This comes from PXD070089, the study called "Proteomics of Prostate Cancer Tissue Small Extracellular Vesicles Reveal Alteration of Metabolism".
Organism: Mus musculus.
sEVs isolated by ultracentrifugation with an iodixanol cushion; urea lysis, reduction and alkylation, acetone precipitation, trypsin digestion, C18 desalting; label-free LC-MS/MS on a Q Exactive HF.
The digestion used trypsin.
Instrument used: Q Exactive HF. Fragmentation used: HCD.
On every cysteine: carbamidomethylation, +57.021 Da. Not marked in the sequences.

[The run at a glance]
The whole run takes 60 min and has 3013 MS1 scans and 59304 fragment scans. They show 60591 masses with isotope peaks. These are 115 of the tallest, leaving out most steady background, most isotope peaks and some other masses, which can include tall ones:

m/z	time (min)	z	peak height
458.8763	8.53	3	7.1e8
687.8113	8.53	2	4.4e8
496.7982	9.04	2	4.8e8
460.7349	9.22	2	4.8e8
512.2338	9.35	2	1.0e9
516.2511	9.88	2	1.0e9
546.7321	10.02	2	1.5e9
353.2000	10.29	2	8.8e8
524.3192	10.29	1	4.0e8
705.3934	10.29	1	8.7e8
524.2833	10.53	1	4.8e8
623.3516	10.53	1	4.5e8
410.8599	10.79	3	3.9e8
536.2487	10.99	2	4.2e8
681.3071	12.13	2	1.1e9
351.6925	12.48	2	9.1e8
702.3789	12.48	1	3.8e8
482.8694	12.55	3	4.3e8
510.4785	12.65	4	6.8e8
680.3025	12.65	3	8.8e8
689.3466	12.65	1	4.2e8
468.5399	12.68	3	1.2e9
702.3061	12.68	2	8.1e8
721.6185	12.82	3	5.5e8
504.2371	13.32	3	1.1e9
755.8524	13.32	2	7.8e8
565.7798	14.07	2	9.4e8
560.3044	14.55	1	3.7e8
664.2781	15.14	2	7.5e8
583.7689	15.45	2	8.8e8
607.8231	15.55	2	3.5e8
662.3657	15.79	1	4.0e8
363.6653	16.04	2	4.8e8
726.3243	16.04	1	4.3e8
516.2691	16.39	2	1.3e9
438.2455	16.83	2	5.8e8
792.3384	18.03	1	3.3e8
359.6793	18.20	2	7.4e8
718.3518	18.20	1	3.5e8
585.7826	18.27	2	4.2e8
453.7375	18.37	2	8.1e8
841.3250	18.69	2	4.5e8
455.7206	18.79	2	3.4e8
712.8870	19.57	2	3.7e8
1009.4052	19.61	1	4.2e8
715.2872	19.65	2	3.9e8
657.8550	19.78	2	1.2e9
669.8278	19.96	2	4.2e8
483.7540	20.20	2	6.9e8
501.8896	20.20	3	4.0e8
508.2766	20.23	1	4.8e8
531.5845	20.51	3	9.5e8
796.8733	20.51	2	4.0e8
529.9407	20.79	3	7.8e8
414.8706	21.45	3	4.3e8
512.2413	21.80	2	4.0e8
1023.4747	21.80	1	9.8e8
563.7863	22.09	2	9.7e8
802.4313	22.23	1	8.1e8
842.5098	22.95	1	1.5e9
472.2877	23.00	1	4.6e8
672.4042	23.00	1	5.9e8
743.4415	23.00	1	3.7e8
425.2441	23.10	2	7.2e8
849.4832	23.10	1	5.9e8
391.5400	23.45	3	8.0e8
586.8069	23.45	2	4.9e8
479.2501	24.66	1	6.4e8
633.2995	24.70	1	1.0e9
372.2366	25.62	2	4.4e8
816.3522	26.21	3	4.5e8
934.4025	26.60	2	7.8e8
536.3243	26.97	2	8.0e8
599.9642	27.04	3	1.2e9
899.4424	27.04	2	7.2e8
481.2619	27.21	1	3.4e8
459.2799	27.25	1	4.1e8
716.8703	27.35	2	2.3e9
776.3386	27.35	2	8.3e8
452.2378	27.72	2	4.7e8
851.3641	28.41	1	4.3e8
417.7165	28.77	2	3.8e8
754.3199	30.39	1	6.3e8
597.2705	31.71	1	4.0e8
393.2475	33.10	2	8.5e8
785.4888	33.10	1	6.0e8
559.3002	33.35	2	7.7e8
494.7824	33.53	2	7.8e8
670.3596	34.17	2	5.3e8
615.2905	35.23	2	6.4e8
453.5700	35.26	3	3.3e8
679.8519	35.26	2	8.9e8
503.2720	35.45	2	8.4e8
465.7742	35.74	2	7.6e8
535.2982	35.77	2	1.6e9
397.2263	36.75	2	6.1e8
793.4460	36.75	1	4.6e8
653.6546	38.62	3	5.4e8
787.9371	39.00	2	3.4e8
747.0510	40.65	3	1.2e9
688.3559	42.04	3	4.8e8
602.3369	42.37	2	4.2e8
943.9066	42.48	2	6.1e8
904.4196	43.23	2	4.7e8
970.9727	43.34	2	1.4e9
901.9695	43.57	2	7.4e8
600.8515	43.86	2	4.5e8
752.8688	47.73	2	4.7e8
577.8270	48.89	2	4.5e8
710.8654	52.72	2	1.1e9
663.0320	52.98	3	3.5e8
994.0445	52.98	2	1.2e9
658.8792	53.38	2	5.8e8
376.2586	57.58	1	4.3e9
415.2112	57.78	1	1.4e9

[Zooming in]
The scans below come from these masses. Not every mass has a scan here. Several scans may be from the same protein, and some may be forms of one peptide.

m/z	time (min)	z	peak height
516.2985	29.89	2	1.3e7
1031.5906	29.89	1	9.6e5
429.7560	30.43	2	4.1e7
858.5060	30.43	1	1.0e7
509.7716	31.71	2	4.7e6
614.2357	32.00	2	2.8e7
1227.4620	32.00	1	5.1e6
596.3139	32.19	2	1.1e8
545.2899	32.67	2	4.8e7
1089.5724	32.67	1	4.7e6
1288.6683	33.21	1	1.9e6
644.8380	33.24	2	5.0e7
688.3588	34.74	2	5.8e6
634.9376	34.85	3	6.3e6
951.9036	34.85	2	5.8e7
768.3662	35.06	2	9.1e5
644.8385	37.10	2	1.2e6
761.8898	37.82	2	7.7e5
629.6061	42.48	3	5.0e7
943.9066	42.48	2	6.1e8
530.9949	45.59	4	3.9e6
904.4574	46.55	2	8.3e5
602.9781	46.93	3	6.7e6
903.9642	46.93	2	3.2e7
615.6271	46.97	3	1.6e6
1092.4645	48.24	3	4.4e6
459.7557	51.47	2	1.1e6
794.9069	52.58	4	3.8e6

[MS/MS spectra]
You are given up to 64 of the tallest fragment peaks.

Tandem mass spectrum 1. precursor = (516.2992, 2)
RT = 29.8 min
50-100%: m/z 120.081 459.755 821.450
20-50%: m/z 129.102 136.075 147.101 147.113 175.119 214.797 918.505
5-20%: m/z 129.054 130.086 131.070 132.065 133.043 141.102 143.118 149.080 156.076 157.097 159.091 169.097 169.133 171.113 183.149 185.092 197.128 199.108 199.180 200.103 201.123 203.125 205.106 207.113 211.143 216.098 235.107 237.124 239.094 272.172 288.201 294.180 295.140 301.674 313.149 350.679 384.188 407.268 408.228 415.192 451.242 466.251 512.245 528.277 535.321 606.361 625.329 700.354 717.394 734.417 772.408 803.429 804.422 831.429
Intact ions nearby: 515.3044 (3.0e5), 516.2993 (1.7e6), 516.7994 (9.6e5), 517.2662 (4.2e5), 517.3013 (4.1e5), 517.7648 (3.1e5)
Putative peptide: IPSQAQLFK, 0.99
Assigned peaks: y(8)++ at 459.755, y(7) at 821.450, Imm-F at 120.081, y(8) at 918.505, y(1) at 147.113, y(1)-H2O at 129.102, int(PS) at 185.092, y(5) at 606.361, y(6) at 734.417, y(1)-NH3 at 130.086, a(2) at 183.149, int(PS-CO) at 157.097, y(2) at 294.180, b(6) at 625.329, b(2) at 211.143, int(PSQAQ) at 512.245, int(PSQ) at 313.149, int(PSQ-H2O) at 295.140, int(SQ) at 216.098, y(3) at 407.268, y(7)-NH3 at 804.422, y(6)-NH3 at 717.394, b(4)-H2O at 408.228, int(QA) at 200.103, y(8)-NH3++ at 451.242, y(7)-H2O at 803.429, y(4) at 535.321, int(SQAQ) at 415.192, int(PSQA) at 384.188

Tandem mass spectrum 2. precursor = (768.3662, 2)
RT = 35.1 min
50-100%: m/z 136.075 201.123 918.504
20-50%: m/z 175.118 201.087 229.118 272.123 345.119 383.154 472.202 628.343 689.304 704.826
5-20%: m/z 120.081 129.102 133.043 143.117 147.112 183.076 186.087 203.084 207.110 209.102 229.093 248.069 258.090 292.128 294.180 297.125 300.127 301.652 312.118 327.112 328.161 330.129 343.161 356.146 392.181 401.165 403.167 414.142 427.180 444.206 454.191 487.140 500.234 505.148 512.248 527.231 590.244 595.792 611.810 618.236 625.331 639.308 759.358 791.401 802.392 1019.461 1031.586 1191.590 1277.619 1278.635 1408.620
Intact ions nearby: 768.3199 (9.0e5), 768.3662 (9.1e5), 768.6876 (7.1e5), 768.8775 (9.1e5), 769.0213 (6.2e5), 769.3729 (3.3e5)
Compared with scan 1, the neutral mass is about 504.13 Da heavier. Recurring here: scan 1's y(1), y(2) and y(8).
Putative peptide: CPSCIPSQAQLFK, 0.90
Assigned peaks: y(8) at 918.504, b(3) at 345.119, a(1) at 133.043, Imm-F at 120.081, b(4) at 505.148, y(1)-H2O at 129.102, y(2) at 294.180, y(1) at 147.112, b(5) at 618.236, int(QAQ) at 328.161, a(5) at 590.244, int(PSQAQL) at 625.331, int(PSQAQ) at 512.248, b(4)-H2O at 487.140, b(3)-H2O at 327.112, precursor-H2O++ at 759.358, b(2) at 258.090, y(9) at 1031.586

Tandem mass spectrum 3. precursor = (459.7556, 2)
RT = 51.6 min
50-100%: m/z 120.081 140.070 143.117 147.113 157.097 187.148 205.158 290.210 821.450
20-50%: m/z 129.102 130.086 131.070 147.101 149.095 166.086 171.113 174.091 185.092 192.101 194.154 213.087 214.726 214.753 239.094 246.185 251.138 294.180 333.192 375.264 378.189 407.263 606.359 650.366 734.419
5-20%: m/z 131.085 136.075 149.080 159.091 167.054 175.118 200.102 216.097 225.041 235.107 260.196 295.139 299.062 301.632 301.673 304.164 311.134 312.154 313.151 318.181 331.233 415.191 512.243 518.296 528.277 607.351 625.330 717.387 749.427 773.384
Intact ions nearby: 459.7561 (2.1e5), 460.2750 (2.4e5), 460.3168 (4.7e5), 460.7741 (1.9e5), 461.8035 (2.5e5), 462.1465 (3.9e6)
Against scan 1, the neutral mass is about 113.09 Da lighter. Shared peaks include that scan's y(1), y(2), y(3), y(5), y(6) and y(7). Moved by the same mass: that scan's b(6) to 512.243 (b(5) here).
Putative peptide: PSQAQLFK, 0.99
Assigned peaks: y(7) at 821.450, Imm-F at 120.081, a(2) at 157.097, y(1) at 147.113, b(2) at 185.092, y(1)-H2O at 129.102, y(2) at 294.180, y(1)-NH3 at 130.086, y(5) at 606.359, y(6) at 734.419, y(3) at 407.263, y(6)-NH3 at 717.387, b(5) at 512.243, b(3)-H2O at 295.139, b(3) at 313.151, int(SQAQ) at 415.191, y(4)-NH3 at 518.296, b(6) at 625.330

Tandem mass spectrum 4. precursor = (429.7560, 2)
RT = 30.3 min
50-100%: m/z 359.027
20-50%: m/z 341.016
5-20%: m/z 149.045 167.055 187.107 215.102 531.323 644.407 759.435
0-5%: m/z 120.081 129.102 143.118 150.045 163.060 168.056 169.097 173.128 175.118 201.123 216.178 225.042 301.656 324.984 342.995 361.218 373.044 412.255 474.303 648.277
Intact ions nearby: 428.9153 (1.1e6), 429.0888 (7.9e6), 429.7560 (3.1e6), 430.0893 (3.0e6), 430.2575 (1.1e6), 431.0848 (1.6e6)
Putative peptide: VDLGISVR, 0.99
Assigned peaks: y(5) at 531.323, y(6) at 644.407, y(7) at 759.435, b(2) at 215.102, a(2) at 187.107, y(3) at 361.218, y(1) at 175.118, y(4) at 474.303

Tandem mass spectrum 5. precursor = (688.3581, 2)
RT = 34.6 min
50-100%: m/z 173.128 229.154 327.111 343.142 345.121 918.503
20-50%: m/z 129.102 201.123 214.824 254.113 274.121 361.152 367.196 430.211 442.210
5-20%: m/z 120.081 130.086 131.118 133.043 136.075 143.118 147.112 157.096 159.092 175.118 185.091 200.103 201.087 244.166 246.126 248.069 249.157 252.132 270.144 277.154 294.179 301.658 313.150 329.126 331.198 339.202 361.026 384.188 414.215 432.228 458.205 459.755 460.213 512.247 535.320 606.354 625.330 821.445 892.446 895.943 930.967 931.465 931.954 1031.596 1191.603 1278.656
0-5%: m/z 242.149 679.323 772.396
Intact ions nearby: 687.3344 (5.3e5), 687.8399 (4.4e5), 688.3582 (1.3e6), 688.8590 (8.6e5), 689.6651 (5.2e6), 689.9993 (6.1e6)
Relative to scan 2, the neutral mass is about 160.02 Da lighter. The peaks in common include scan 2's y(1), y(2), y(8) and y(9).
Putative peptide: PSCIPSQAQLFK, 0.99
Assigned peaks: y(8) at 918.503, b(3) at 345.121, int(SCI-H2O) at 343.142, b(3)-H2O at 327.111, int(SCI) at 361.152, y(1)-H2O at 129.102, a(4) at 430.211, Imm-F at 120.081, Imm-C(cam) at 133.043, b(4) at 458.205, b(2) at 185.091, int(PSQAQ) at 512.247, a(2) at 157.096, int(PSQAQL) at 625.330, y(1) at 147.112, y(2) at 294.179, y(9) at 1031.596, int(PSQ) at 313.150, y(11) at 1278.656, y(7) at 821.445, y(5) at 606.354, y(1)-NH3 at 130.086, y(8)++ at 459.755, y(10) at 1191.603, y(2)-NH3 at 277.154, y(4) at 535.320, int(PSQA) at 384.188

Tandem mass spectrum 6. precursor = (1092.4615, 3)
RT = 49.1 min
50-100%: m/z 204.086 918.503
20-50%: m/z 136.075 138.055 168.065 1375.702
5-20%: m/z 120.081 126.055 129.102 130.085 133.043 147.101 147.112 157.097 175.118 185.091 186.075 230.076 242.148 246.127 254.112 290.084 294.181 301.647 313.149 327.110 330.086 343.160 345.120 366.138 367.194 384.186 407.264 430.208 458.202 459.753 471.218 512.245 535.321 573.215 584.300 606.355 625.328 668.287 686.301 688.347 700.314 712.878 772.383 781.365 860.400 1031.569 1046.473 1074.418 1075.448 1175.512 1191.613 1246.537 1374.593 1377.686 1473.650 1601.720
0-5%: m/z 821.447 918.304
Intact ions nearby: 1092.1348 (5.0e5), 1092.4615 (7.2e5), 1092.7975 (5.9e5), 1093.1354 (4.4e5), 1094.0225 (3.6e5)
Against scan 2, the neutral mass is about 1739.64 Da heavier. Shared peaks include scan 2's y(1), y(2), y(8) and y(9).
Putative peptide: VN[Deamidated]DQDLLCDDGCYGNCPSCIPSQAQLFK, 0.75; or VNDQ[Deamidated]DLLCDDGCYGNCPSCIPSQAQLFK, 0.10
Same sequence; the site is what is uncertain.
Assigned peaks, assuming the first: y(8) at 918.503, y(12) at 1375.702, Imm-Y at 136.075, int(CPS) at 345.120, y(2) at 294.181, Imm-C(cam) at 133.043, int(PSQAQL) at 625.328, int(CPS-H2O) at 327.110, y(8)++ at 459.753, y(1) at 147.112, int(PSQAQ) at 512.245, int(PSCI) at 458.202, y(12)++ at 688.347, y(5) at 606.355, y(9) at 1031.569, Imm-F at 120.081, int(PSQA) at 384.186, y(10) at 1191.613, y(3) at 407.264, y(1)-H2O at 129.102, b(7)-H2O at 781.365, b(6) at 686.301, y(4) at 535.321, int(PSQ) at 313.149, b(6)-H2O at 668.287, b(5) at 573.215, y(1)-NH3 at 130.085, y(7) at 821.447

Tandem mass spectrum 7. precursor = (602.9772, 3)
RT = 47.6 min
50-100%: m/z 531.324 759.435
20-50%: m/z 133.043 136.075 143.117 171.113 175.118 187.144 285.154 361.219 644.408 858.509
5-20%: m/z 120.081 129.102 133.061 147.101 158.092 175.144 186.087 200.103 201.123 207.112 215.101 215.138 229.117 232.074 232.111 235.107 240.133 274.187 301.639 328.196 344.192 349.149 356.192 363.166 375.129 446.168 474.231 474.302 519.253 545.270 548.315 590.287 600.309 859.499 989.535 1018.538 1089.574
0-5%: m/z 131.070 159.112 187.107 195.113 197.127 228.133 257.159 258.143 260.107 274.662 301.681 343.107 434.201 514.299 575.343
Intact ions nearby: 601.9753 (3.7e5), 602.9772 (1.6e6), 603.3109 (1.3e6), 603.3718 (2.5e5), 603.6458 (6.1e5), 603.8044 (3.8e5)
Against scan 4, the neutral mass is about 948.41 Da heavier. Recurring here: that scan's y(1), y(3), y(4), y(5), y(6) and y(7).
Putative peptide: GLNAYAQACVDLGISVR, 0.99
Assigned peaks: y(5) at 531.324, y(7) at 759.435, y(6) at 644.408, a(2) at 143.117, y(3) at 361.219, Imm-Y at 136.075, Imm-C(cam) at 133.043, y(1) at 175.118, b(3) at 285.154, b(2) at 171.113, y(8) at 858.509, y(4) at 474.302, int(IS) at 201.123, b(4) at 356.192, y(9) at 1018.538, int(AQ) at 200.103, int(AC) at 232.074, y(10) at 1089.574, y(1)-NH3 at 158.092, int(NA) at 186.087, int(DL) at 229.117, int(AY) at 235.107, int(NAY) at 349.149, a(4) at 328.196, int(CV-CO) at 232.111, b(5) at 519.253, int(YAQ) at 363.166, int(GIS-H2O) at 240.133, int(AY-CO) at 207.112, y(3)-NH3 at 344.192, int(ACVD) at 446.168, y(11)-H2O++ at 600.309, b(6) at 590.287, y(2) at 274.187, int(VD) at 215.101, int(GIS) at 258.143, int(SV) at 187.107, int(LN) at 228.133, int(SV-CO) at 159.112, y(5)-NH3 at 514.299, int(CV) at 260.107, int(AYAQ) at 434.201, a(3) at 257.159

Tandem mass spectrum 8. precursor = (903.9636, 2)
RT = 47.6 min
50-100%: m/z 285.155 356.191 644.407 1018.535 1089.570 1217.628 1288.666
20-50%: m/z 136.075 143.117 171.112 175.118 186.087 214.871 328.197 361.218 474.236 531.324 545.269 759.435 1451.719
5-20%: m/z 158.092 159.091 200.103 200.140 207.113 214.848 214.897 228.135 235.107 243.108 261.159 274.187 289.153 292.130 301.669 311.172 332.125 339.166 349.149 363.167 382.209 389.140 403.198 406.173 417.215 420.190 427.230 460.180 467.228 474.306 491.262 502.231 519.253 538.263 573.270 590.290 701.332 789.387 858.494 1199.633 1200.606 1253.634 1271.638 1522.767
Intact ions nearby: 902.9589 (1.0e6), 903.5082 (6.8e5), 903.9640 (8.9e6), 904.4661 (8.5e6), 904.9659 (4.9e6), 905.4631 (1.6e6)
Same neutral mass as scan 7, in a different charge state and at about the same time. Recurring here: that scan's y(3), y(4), y(5), y(6), y(7), y(8), y(9) and y(10).
Putative peptide: GLNAYAQACVDLGISVR, 0.99
Assigned peaks: y(12) at 1288.666, y(10) at 1089.570, b(3) at 285.155, y(6) at 644.407, b(4) at 356.191, y(11) at 1217.628, y(9) at 1018.535, y(3) at 361.218, y(5) at 531.324, y(13) at 1451.719, y(7) at 759.435, a(4) at 328.197, y(1) at 175.118, b(2) at 171.112, int(NA) at 186.087, Imm-Y at 136.075, a(2) at 143.117, y(8) at 858.494, y(11)-NH3 at 1200.606, int(NAY) at 349.149, a(5) at 491.262, int(AY) at 235.107, y(1)-NH3 at 158.092, b(6) at 590.290, b(5) at 519.253, int(AY-CO) at 207.113, b(6)-NH3 at 573.270, y(14) at 1522.767, y(2) at 274.187, b(5)-NH3 at 502.231, int(AQ) at 200.103, y(4) at 474.306, int(LN) at 228.135, int(YAQ) at 363.167, int(LN-CO) at 200.140, b(8) at 789.387, int(NAYA) at 420.190, y(12)-NH3 at 1271.638, b(4)-NH3 at 339.166

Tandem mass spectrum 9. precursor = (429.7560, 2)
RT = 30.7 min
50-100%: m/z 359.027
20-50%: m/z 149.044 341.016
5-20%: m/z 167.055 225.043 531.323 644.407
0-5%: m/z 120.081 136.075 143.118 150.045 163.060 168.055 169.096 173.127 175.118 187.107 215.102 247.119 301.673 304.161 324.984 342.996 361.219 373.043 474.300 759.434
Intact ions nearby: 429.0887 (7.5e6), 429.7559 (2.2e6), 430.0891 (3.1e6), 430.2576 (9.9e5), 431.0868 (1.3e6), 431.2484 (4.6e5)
Same precursor as scan 4 and at about the same time. Shared peaks include scan 4's b(2), y(1), y(3), y(4), y(5), y(6) and y(7).
Putative peptide: VDLGISVR, 0.90
Assigned peaks: y(5) at 531.323, y(6) at 644.407, y(7) at 759.434, b(2) at 215.102, a(2) at 187.107, y(3) at 361.219, y(1) at 175.118, y(4) at 474.300

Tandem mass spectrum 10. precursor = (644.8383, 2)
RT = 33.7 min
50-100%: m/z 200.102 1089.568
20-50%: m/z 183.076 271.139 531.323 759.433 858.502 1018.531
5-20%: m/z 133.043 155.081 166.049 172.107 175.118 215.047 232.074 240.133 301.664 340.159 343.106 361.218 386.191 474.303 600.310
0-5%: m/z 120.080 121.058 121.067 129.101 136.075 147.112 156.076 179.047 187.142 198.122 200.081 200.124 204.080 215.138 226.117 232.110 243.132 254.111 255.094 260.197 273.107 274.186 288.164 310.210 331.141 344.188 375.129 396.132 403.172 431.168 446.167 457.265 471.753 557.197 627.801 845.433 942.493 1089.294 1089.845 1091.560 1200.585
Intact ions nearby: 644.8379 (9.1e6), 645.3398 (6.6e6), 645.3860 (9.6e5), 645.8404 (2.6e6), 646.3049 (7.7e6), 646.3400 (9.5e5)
Against scan 4, this peptide measures about 430.16 Da heavier. The peaks in common include that scan's y(1), y(3), y(4), y(5) and y(7).
Putative peptide: AQACVDLGISVR, 0.99
Assigned peaks: b(2) at 200.102, y(10) at 1089.568, y(7) at 759.433, b(2)-NH3 at 183.076, y(9) at 1018.531, y(8) at 858.502, y(5) at 531.323, b(3) at 271.139, y(3) at 361.218, y(1) at 175.118, int(AC) at 232.074, a(2) at 172.107, y(11)-H2O++ at 600.310, Imm-C(cam) at 133.043, y(4) at 474.303, int(ACVD) at 446.167, b(4) at 431.168, int(CVD) at 375.129, b(3)-NH3 at 254.111, y(3)-NH3 at 344.188, int(AC-CO) at 204.080, y(2) at 274.186, int(ACV) at 331.141, a(4) at 403.172

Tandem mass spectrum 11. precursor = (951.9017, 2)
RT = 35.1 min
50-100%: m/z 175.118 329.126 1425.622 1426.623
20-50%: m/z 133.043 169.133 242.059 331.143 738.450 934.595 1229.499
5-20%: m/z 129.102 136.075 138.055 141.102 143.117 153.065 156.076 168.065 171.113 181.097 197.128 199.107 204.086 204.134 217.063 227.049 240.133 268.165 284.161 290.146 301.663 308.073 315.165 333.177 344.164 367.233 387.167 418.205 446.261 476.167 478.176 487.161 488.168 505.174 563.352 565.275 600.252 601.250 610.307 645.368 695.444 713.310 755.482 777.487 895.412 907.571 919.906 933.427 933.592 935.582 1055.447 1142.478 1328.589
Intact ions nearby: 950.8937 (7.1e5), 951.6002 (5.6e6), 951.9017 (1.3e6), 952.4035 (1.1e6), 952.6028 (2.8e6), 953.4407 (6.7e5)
Putative peptide: GLCM[Oxidation]PVSSCGCIFQDR, 0.99
Assigned peaks: y(12) isotope at 1426.623, y(12) at 1425.622, y(1) at 175.118, y(10) at 1229.499, b(3) at 331.143, Imm-C(cam) at 133.043, precursor-CH4SO++ at 919.906, y(4) at 565.275, y(9) at 1142.478, y(12)++ at 713.310, a(2) at 143.117, y(7) at 895.412, y(8) at 1055.447, y(3) at 418.205, b(4) at 478.176, b(2) at 171.113, int(PVS) at 284.161, y(2) at 290.146, y(11) at 1328.589, int(M[Oxidation]PV) at 344.164

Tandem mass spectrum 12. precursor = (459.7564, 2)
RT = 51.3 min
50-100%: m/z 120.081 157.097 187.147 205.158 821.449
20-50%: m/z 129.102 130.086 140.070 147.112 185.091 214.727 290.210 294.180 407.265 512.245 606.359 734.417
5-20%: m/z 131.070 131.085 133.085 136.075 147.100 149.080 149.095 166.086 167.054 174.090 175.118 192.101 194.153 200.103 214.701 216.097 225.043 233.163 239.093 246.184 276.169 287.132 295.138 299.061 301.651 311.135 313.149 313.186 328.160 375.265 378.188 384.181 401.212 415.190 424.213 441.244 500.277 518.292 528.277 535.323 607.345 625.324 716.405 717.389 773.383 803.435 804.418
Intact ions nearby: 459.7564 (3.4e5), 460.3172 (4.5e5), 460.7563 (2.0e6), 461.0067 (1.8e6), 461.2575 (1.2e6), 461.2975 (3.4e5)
The same precursor as scan 3 and at about the same time. The peaks in common include scan 3's b(5), b(6), y(1), y(2), y(3), y(5), y(6) and y(7).
Putative peptide: PSQAQLFK, 0.99
Assigned peaks: y(7) at 821.449, a(2) at 157.097, Imm-F at 120.081, y(1)-H2O at 129.102, y(1) at 147.112, y(2) at 294.180, b(2) at 185.091, y(5) at 606.359, y(1)-NH3 at 130.086, y(6) at 734.417, b(5) at 512.245, y(3) at 407.265, y(6)-NH3 at 717.389, int(SQAQ) at 415.190, int(SQ) at 216.097, b(3)-H2O at 295.138, b(3) at 313.149, int(QA) at 200.103, y(4) at 535.323, int(QAQ) at 328.160, b(4) at 384.181, int(AQL) at 313.186, y(7)-NH3 at 804.418, b(6) at 625.324, y(2)-H2O at 276.169, y(4)-NH3 at 518.292, int(SQA) at 287.132, int(QAQL) at 441.244, y(7)-H2O at 803.435

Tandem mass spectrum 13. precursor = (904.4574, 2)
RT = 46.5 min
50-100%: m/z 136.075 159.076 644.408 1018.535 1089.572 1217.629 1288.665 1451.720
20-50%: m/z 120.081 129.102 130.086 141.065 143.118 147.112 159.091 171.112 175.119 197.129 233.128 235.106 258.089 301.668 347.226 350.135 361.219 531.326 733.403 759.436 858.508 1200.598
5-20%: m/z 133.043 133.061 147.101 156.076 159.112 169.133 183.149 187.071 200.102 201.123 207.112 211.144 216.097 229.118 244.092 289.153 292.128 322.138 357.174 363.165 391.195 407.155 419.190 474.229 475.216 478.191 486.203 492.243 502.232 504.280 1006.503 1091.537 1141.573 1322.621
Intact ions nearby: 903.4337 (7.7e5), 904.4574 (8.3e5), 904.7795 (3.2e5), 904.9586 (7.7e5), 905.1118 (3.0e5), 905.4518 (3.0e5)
Against scan 8, the neutral mass is about 0.99 Da heavier. Shared peaks include scan 8's y(6), y(7), y(8), y(9), y(10), y(11), y(12) and y(13). Moved by the same mass: that scan's b(4) to 357.174.
Putative peptide: GLN[Deamidated]AYAQACVDLGISVR, 0.98
Assigned peaks: y(10) at 1089.572, Imm-Y at 136.075, y(12) at 1288.665, y(11) at 1217.629, y(9) at 1018.535, y(6) at 644.408, y(13) at 1451.720, int(N[Deamidated]A-CO) at 159.076, y(5) at 531.326, y(3) at 361.219, y(7) at 759.436, a(2) at 143.118, y(1) at 175.119, y(8) at 858.508, b(2) at 171.112, y(11)-NH3 at 1200.598, int(AY) at 235.106, int(N[Deamidated]AY) at 350.135, b(4) at 357.174, int(YAQ) at 363.165, int(AY-CO) at 207.112, int(AQ) at 200.102, Imm-C(cam) at 133.043, int(IS) at 201.123, b(5)-H2O at 502.232, int(LN[Deamidated]) at 229.118, int(N[Deamidated]A) at 187.071

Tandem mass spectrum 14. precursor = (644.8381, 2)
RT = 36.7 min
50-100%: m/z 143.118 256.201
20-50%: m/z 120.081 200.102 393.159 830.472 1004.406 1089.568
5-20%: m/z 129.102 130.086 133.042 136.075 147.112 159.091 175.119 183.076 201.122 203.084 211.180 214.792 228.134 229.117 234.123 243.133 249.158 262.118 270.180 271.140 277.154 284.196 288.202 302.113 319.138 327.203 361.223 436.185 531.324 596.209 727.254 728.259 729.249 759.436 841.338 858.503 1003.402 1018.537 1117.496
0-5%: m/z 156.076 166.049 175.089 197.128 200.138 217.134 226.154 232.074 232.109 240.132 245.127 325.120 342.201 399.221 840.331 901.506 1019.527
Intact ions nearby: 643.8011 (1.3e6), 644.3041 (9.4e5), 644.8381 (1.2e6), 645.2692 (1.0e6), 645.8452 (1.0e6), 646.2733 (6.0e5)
Same precursor as scan 10, but 3 min later. Recurring here: scan 10's b(3), y(1), y(3), y(5), y(7), y(8), y(9) and y(10).
Putative peptide: AQACVDLGISVR, 0.99
Assigned peaks: b(2) at 200.102, y(10) at 1089.568, y(7) at 759.436, b(2)-NH3 at 183.076, y(1) at 175.119, y(9) at 1018.537, y(5) at 531.324, Imm-C(cam) at 133.042, y(8) at 858.503, b(3) at 271.140, y(3) at 361.223

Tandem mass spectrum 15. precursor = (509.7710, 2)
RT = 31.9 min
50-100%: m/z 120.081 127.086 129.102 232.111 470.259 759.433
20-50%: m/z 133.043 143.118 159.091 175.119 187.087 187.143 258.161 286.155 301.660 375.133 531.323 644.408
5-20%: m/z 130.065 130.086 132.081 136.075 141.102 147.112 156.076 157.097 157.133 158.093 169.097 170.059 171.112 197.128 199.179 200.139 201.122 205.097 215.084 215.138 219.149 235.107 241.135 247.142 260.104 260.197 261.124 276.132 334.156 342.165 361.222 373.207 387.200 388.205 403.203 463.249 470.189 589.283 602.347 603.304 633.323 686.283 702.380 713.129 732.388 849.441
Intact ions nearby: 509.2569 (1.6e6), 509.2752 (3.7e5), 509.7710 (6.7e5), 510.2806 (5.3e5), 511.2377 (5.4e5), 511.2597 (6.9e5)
Compared with scan 4, this peptide measures about 160.03 Da heavier. The peaks in common include that scan's y(1), y(3), y(5), y(6) and y(7). Shifted by that mass: scan 4's b(2) to 375.133 (b(3) here).
Putative peptide: CVDLGISVR, 0.98
Assigned peaks: a(2) at 232.111, y(7) at 759.433, y(5) at 531.323, y(1) at 175.119, y(6) at 644.408, b(3) at 375.133, a(1) at 133.043, b(2) at 260.104, y(3) at 361.222, y(1)-NH3 at 158.093

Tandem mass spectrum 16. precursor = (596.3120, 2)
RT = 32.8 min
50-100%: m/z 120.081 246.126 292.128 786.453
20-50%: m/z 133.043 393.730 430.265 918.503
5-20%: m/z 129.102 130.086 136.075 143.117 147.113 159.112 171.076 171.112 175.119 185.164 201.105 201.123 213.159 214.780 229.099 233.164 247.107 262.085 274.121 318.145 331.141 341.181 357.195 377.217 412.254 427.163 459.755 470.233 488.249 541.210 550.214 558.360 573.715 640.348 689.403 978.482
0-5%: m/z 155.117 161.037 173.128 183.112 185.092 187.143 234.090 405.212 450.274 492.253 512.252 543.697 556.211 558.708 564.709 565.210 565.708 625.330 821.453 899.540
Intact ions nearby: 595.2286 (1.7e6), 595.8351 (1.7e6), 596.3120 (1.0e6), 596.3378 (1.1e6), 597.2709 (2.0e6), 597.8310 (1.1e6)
Putative peptide: CIPSQAQLFK, 0.35
Assigned peaks: Imm-F at 120.081, a(2) at 246.126, a(1) at 133.043, y(8) at 918.503, y(1)-H2O at 129.102, y(1) at 147.113, b(2) at 274.121, y(1)-NH3 at 130.086, y(8)++ at 459.755, y(7) at 821.453, int(PSQAQL) at 625.330

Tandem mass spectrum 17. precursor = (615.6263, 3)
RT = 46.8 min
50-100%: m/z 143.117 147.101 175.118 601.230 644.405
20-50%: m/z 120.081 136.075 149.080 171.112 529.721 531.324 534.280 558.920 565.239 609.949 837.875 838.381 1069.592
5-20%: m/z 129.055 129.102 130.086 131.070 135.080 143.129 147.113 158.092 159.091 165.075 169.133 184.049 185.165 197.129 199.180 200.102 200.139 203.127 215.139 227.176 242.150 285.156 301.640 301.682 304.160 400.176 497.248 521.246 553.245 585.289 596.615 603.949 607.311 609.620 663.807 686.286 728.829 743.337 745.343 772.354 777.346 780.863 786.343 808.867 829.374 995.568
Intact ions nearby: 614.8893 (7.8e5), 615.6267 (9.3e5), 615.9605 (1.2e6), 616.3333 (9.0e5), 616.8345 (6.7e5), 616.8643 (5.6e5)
Putative peptide: GLNAYAQACVDLGISVR + a calcium ion in place of two protons (+37.947 Da) (site open), 0.40
Assigned peaks: a(2) at 143.117, y(1) at 175.118, y(6) at 644.405, y(15)++ isotope at 838.381, y(5) at 531.324, precursor-NH3+++ at 609.949, Imm-Y at 136.075, y(15)+++ at 558.920, y(15)++ at 837.875, b(2) at 171.112, y(14)++ at 780.863, y(16)+++ at 596.615, y(13)++ at 745.343, y(15)-NH3++ at 829.374, b(3) at 285.156, b(8)-NH3 at 772.354, y(1)-NH3 at 158.092, y(12)++ at 663.807, precursor-H2O+++ at 609.620

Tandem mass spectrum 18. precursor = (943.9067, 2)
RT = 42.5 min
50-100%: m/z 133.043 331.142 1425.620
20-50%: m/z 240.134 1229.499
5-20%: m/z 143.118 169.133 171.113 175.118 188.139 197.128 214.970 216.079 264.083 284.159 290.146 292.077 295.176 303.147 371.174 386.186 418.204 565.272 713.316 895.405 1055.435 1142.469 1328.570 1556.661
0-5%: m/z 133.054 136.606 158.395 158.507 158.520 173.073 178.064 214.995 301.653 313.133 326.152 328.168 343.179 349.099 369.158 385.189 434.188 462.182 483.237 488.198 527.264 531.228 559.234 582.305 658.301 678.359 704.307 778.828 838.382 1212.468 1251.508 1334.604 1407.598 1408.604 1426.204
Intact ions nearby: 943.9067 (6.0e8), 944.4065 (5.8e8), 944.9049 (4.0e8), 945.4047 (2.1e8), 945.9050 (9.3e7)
Against scan 11, the neutral mass is about 15.99 Da lighter. The peaks in common include scan 11's y(4), y(7), y(8), y(9), y(10), y(11), y(12) and y(12)++. Moved by the same mass: that scan's b(4) to 462.182.
Putative peptide: GLCMPVSSCGCIFQDR, 0.99
Assigned peaks: b(3) at 331.142, y(12) at 1425.620, Imm-C(cam) at 133.043, y(10) at 1229.499, y(12)++ at 713.316, y(9) at 1142.469, int(PV-CO) at 169.133, y(1) at 175.118, y(4) at 565.272, y(7) at 895.405, y(8) at 1055.435, a(3) at 303.147, y(3) at 418.204, int(PV) at 197.128, y(13) at 1556.661, y(11) at 1328.570, b(2) at 171.113, int(CM-CO) at 264.083, y(2) at 290.146, int(CM) at 292.077, a(2) at 143.118, int(PVS) at 284.159, int(MPV) at 328.168, y(5) at 678.359, y(12)-NH3 at 1408.604, y(13)++ at 778.828, b(4) at 462.182, y(12)-H2O++ at 704.307, y(6) at 838.382, b(6) at 658.301, y(12)-H2O at 1407.598, y(10)-NH3 at 1212.468, b(3)-H2O at 313.133, b(5) at 559.234, a(4) at 434.188, int(CMPV) at 488.198

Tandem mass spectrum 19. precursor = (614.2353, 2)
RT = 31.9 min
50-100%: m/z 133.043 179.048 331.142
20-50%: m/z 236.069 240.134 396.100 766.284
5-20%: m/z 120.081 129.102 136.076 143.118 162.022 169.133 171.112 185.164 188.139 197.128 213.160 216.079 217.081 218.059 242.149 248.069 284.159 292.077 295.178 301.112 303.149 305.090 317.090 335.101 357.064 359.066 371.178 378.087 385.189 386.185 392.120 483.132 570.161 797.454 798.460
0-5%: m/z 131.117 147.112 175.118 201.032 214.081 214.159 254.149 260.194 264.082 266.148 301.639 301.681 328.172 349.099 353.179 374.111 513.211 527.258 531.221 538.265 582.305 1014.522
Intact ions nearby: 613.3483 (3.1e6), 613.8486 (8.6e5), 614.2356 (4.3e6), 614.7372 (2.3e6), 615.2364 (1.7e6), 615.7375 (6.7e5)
Compared with scan 18, the neutral mass is about 659.34 Da lighter. The peaks in common include that scan's b(2) and b(3). Moved by the same mass: that scan's y(7) to 236.069 (y(2) here), y(8) to 396.100 (y(3) here), y(9) to 483.132 (y(4) here), y(10) to 570.161 (y(5) here), y(12) to 766.284 (y(7) here).
Putative peptide: GLCMPVSSCGC, 0.99
Assigned peaks: Imm-C(cam) at 133.043, b(3) at 331.142, y(1) at 179.048, y(2) at 236.069, y(3) at 396.100, y(7) at 766.284, y(5) at 570.161, int(SC) at 248.069, a(2) at 143.118, int(PVS) at 284.159, y(4) at 483.132, int(SSC-H2O) at 317.090, int(PV-CO) at 169.133, b(2) at 171.112, int(PV) at 197.128, y(2)-H2O at 218.059, a(3) at 303.149, int(SSCG) at 392.120, int(SSC) at 335.101, int(CM) at 292.077, y(3)-H2O at 378.087, int(SCG) at 305.090, int(PVSSC) at 531.221, int(CM-CO) at 264.082, int(PVS-H2O) at 266.148

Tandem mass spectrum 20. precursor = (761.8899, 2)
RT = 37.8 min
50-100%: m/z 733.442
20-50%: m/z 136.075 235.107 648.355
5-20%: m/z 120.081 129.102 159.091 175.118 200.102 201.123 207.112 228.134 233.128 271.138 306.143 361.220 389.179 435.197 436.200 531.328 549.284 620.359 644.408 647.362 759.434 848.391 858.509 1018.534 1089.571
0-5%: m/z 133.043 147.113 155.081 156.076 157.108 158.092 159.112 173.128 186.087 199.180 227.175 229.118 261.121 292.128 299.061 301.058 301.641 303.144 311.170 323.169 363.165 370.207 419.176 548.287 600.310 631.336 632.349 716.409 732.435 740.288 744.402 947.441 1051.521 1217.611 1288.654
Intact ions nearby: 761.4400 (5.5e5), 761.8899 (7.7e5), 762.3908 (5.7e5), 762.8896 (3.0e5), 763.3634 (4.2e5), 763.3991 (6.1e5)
Against scan 10, this peptide measures about 234.10 Da heavier. The peaks in common include scan 10's y(1), y(3), y(5), y(7), y(8), y(9) and y(10).
Putative peptide: AYAQACVDLGISVR, 0.99
Assigned peaks: Imm-Y at 136.075, b(2) at 235.107, y(10) at 1089.571, a(2) at 207.112, y(9) at 1018.534, y(1) at 175.118, y(7) at 759.434, y(6) at 644.408, int(AQA) at 271.138, b(3) at 306.143, y(8) at 858.509, y(3) at 361.220, y(5) at 531.328, y(11)-H2O++ at 600.310, Imm-C(cam) at 133.043, y(12) at 1288.654, y(11) at 1217.611, y(1)-NH3 at 158.092, int(YAQ) at 363.165, y(1)-H2O at 157.108

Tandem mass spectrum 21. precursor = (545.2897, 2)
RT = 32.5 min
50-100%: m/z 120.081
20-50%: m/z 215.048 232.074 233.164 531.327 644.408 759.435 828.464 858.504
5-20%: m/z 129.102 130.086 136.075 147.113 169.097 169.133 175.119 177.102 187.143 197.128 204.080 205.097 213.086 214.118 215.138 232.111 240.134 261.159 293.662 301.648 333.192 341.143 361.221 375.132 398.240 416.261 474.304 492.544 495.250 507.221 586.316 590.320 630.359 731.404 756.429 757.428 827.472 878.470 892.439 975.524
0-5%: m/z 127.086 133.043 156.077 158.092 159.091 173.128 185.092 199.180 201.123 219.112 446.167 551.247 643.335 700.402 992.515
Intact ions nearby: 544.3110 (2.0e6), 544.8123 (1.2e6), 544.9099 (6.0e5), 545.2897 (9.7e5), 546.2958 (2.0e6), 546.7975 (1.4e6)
Against scan 15, the neutral mass is about 71.04 Da heavier. Shared peaks include scan 15's y(1), y(3), y(5), y(6) and y(7). Moved by the same mass: scan 15's b(3) to 446.167 (b(4) here).
Putative peptide: ACVDLGISVR, 0.99
Assigned peaks: b(2) at 232.074, y(7) at 759.435, y(8) at 858.504, y(6) at 644.408, y(5) at 531.327, y(1) at 175.119, a(2) at 204.080, y(3) at 361.221, int(CVD) at 375.132, y(4) at 474.304, y(1)-NH3 at 158.092, b(4) at 446.167, Imm-C(cam) at 133.043

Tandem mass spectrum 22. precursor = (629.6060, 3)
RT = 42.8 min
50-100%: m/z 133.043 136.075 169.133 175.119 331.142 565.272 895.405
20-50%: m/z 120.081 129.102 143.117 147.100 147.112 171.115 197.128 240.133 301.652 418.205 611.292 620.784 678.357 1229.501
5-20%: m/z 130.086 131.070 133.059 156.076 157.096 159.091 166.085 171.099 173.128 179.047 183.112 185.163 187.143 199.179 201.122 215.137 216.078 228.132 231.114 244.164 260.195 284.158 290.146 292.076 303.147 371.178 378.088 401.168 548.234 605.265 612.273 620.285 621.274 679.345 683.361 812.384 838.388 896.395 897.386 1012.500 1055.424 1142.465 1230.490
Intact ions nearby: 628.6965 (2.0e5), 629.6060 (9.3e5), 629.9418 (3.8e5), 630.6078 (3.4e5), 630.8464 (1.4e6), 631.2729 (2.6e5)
Same neutral mass as scan 18, at another charge and at about the same time. Shared peaks include scan 18's y(3), y(4), y(5), y(6), y(7), y(8), y(9) and y(10).
Putative peptide: GLCMPVSSCGCIFQDR, 0.99
Assigned peaks: Imm-C(cam) at 133.043, y(4) at 565.272, b(3) at 331.142, y(1) at 175.119, y(7) at 895.405, Imm-F at 120.081, y(5) at 678.357, a(2) at 143.117, y(10) at 1229.501, y(3) at 418.205, b(2) at 171.115, y(2) at 290.146, y(6) at 838.388, y(8) at 1055.424, int(PVS) at 284.158, a(3) at 303.147, y(9) at 1142.465, int(CGC) at 378.088

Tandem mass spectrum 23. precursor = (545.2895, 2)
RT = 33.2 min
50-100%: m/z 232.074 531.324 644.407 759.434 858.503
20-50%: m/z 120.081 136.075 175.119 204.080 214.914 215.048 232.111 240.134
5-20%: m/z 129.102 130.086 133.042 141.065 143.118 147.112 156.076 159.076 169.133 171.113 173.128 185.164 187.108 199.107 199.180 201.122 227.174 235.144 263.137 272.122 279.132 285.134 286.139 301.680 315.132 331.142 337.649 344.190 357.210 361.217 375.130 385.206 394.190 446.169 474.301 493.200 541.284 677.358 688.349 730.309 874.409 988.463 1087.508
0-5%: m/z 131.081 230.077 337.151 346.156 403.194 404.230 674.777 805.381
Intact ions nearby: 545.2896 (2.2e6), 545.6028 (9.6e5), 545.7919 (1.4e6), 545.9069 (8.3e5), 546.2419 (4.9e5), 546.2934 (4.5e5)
Same precursor as scan 21. Recurring here: that scan's b(4), y(1), y(3), y(4), y(5), y(6), y(7) and y(8).
Putative peptide: ACVDLGISVR, 0.99
Assigned peaks: b(2) at 232.074, y(7) at 759.434, y(8) at 858.503, y(6) at 644.407, y(5) at 531.324, y(1) at 175.119, a(2) at 204.080, int(DLG) at 286.139, y(3) at 361.217, int(LG) at 171.113, int(LG-CO) at 143.118, int(SV) at 187.108, int(CVD) at 375.130, int(GISV) at 357.210, y(4) at 474.301, b(4) at 446.169, int(IS-CO) at 173.128, y(3)-NH3 at 344.190, b(3) at 331.142, int(IS) at 201.122, int(VDLG) at 385.206, Imm-C(cam) at 133.042

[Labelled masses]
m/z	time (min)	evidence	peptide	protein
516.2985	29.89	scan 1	IPSQAQLFK	Fcgbpl1
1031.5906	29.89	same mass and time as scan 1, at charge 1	IPSQAQLFK	Fcgbpl1
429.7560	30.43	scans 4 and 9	VDLGISVR	Fcgbpl1
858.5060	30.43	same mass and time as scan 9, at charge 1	VDLGISVR	Fcgbpl1
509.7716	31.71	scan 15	CVDLGISVR	Fcgbpl1
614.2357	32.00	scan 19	GLCMPVSSCGC	Fcgbpl1
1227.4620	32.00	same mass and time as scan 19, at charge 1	GLCMPVSSCGC	Fcgbpl1
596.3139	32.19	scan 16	CIPSQAQLFK (only a guess)	Fcgbpl1, if the peptide is right
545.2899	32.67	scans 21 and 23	ACVDLGISVR	Fcgbpl1
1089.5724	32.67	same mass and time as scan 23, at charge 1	ACVDLGISVR	Fcgbpl1
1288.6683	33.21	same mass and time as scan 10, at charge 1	AQACVDLGISVR	Fcgbpl1
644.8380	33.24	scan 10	AQACVDLGISVR	Fcgbpl1
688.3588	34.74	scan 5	PSCIPSQAQLFK	Fcgbpl1
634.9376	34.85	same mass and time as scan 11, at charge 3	GLCM[Oxidation]PVSSCGCIFQDR	Fcgbpl1
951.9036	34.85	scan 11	GLCM[Oxidation]PVSSCGCIFQDR	Fcgbpl1
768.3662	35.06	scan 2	CPSCIPSQAQLFK	Fcgbpl1
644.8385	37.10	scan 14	AQACVDLGISVR	Fcgbpl1
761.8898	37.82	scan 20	AYAQACVDLGISVR	Fcgbpl1
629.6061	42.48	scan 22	GLCMPVSSCGCIFQDR	Fcgbpl1
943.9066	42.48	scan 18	GLCMPVSSCGCIFQDR	Fcgbpl1
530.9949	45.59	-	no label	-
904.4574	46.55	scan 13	GLN[Deamidated]AYAQACVDLGISVR	Fcgbpl1
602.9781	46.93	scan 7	GLNAYAQACVDLGISVR	Fcgbpl1
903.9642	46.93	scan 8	GLNAYAQACVDLGISVR	Fcgbpl1
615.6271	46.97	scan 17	GLNAYAQACVDLGISVR with a calcium ion in place of two protons (+37.947 Da); the site is not settled (only a guess)	Fcgbpl1, if the peptide is right
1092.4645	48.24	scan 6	VN[Deamidated]DQDLLCDDGCYGNCPSCIPSQAQLFK (site uncertain)	Fcgbpl1
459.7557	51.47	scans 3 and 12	PSQAQLFK	Fcgbpl1
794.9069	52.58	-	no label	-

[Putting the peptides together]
- Scans 1, 2, 3, 4, 5, 6, 7, 8, 9, 10, 11, 12, 13, 14, 15, 18, 19, 20, 21, 22 and 23: 13 peptides of Mucin-2 (Fcgbpl1, E9PVG8). These scans cover residues 226-253, 301-317 and 375-390 of its 2581 residues. Scans 16 and 17 may belong here too.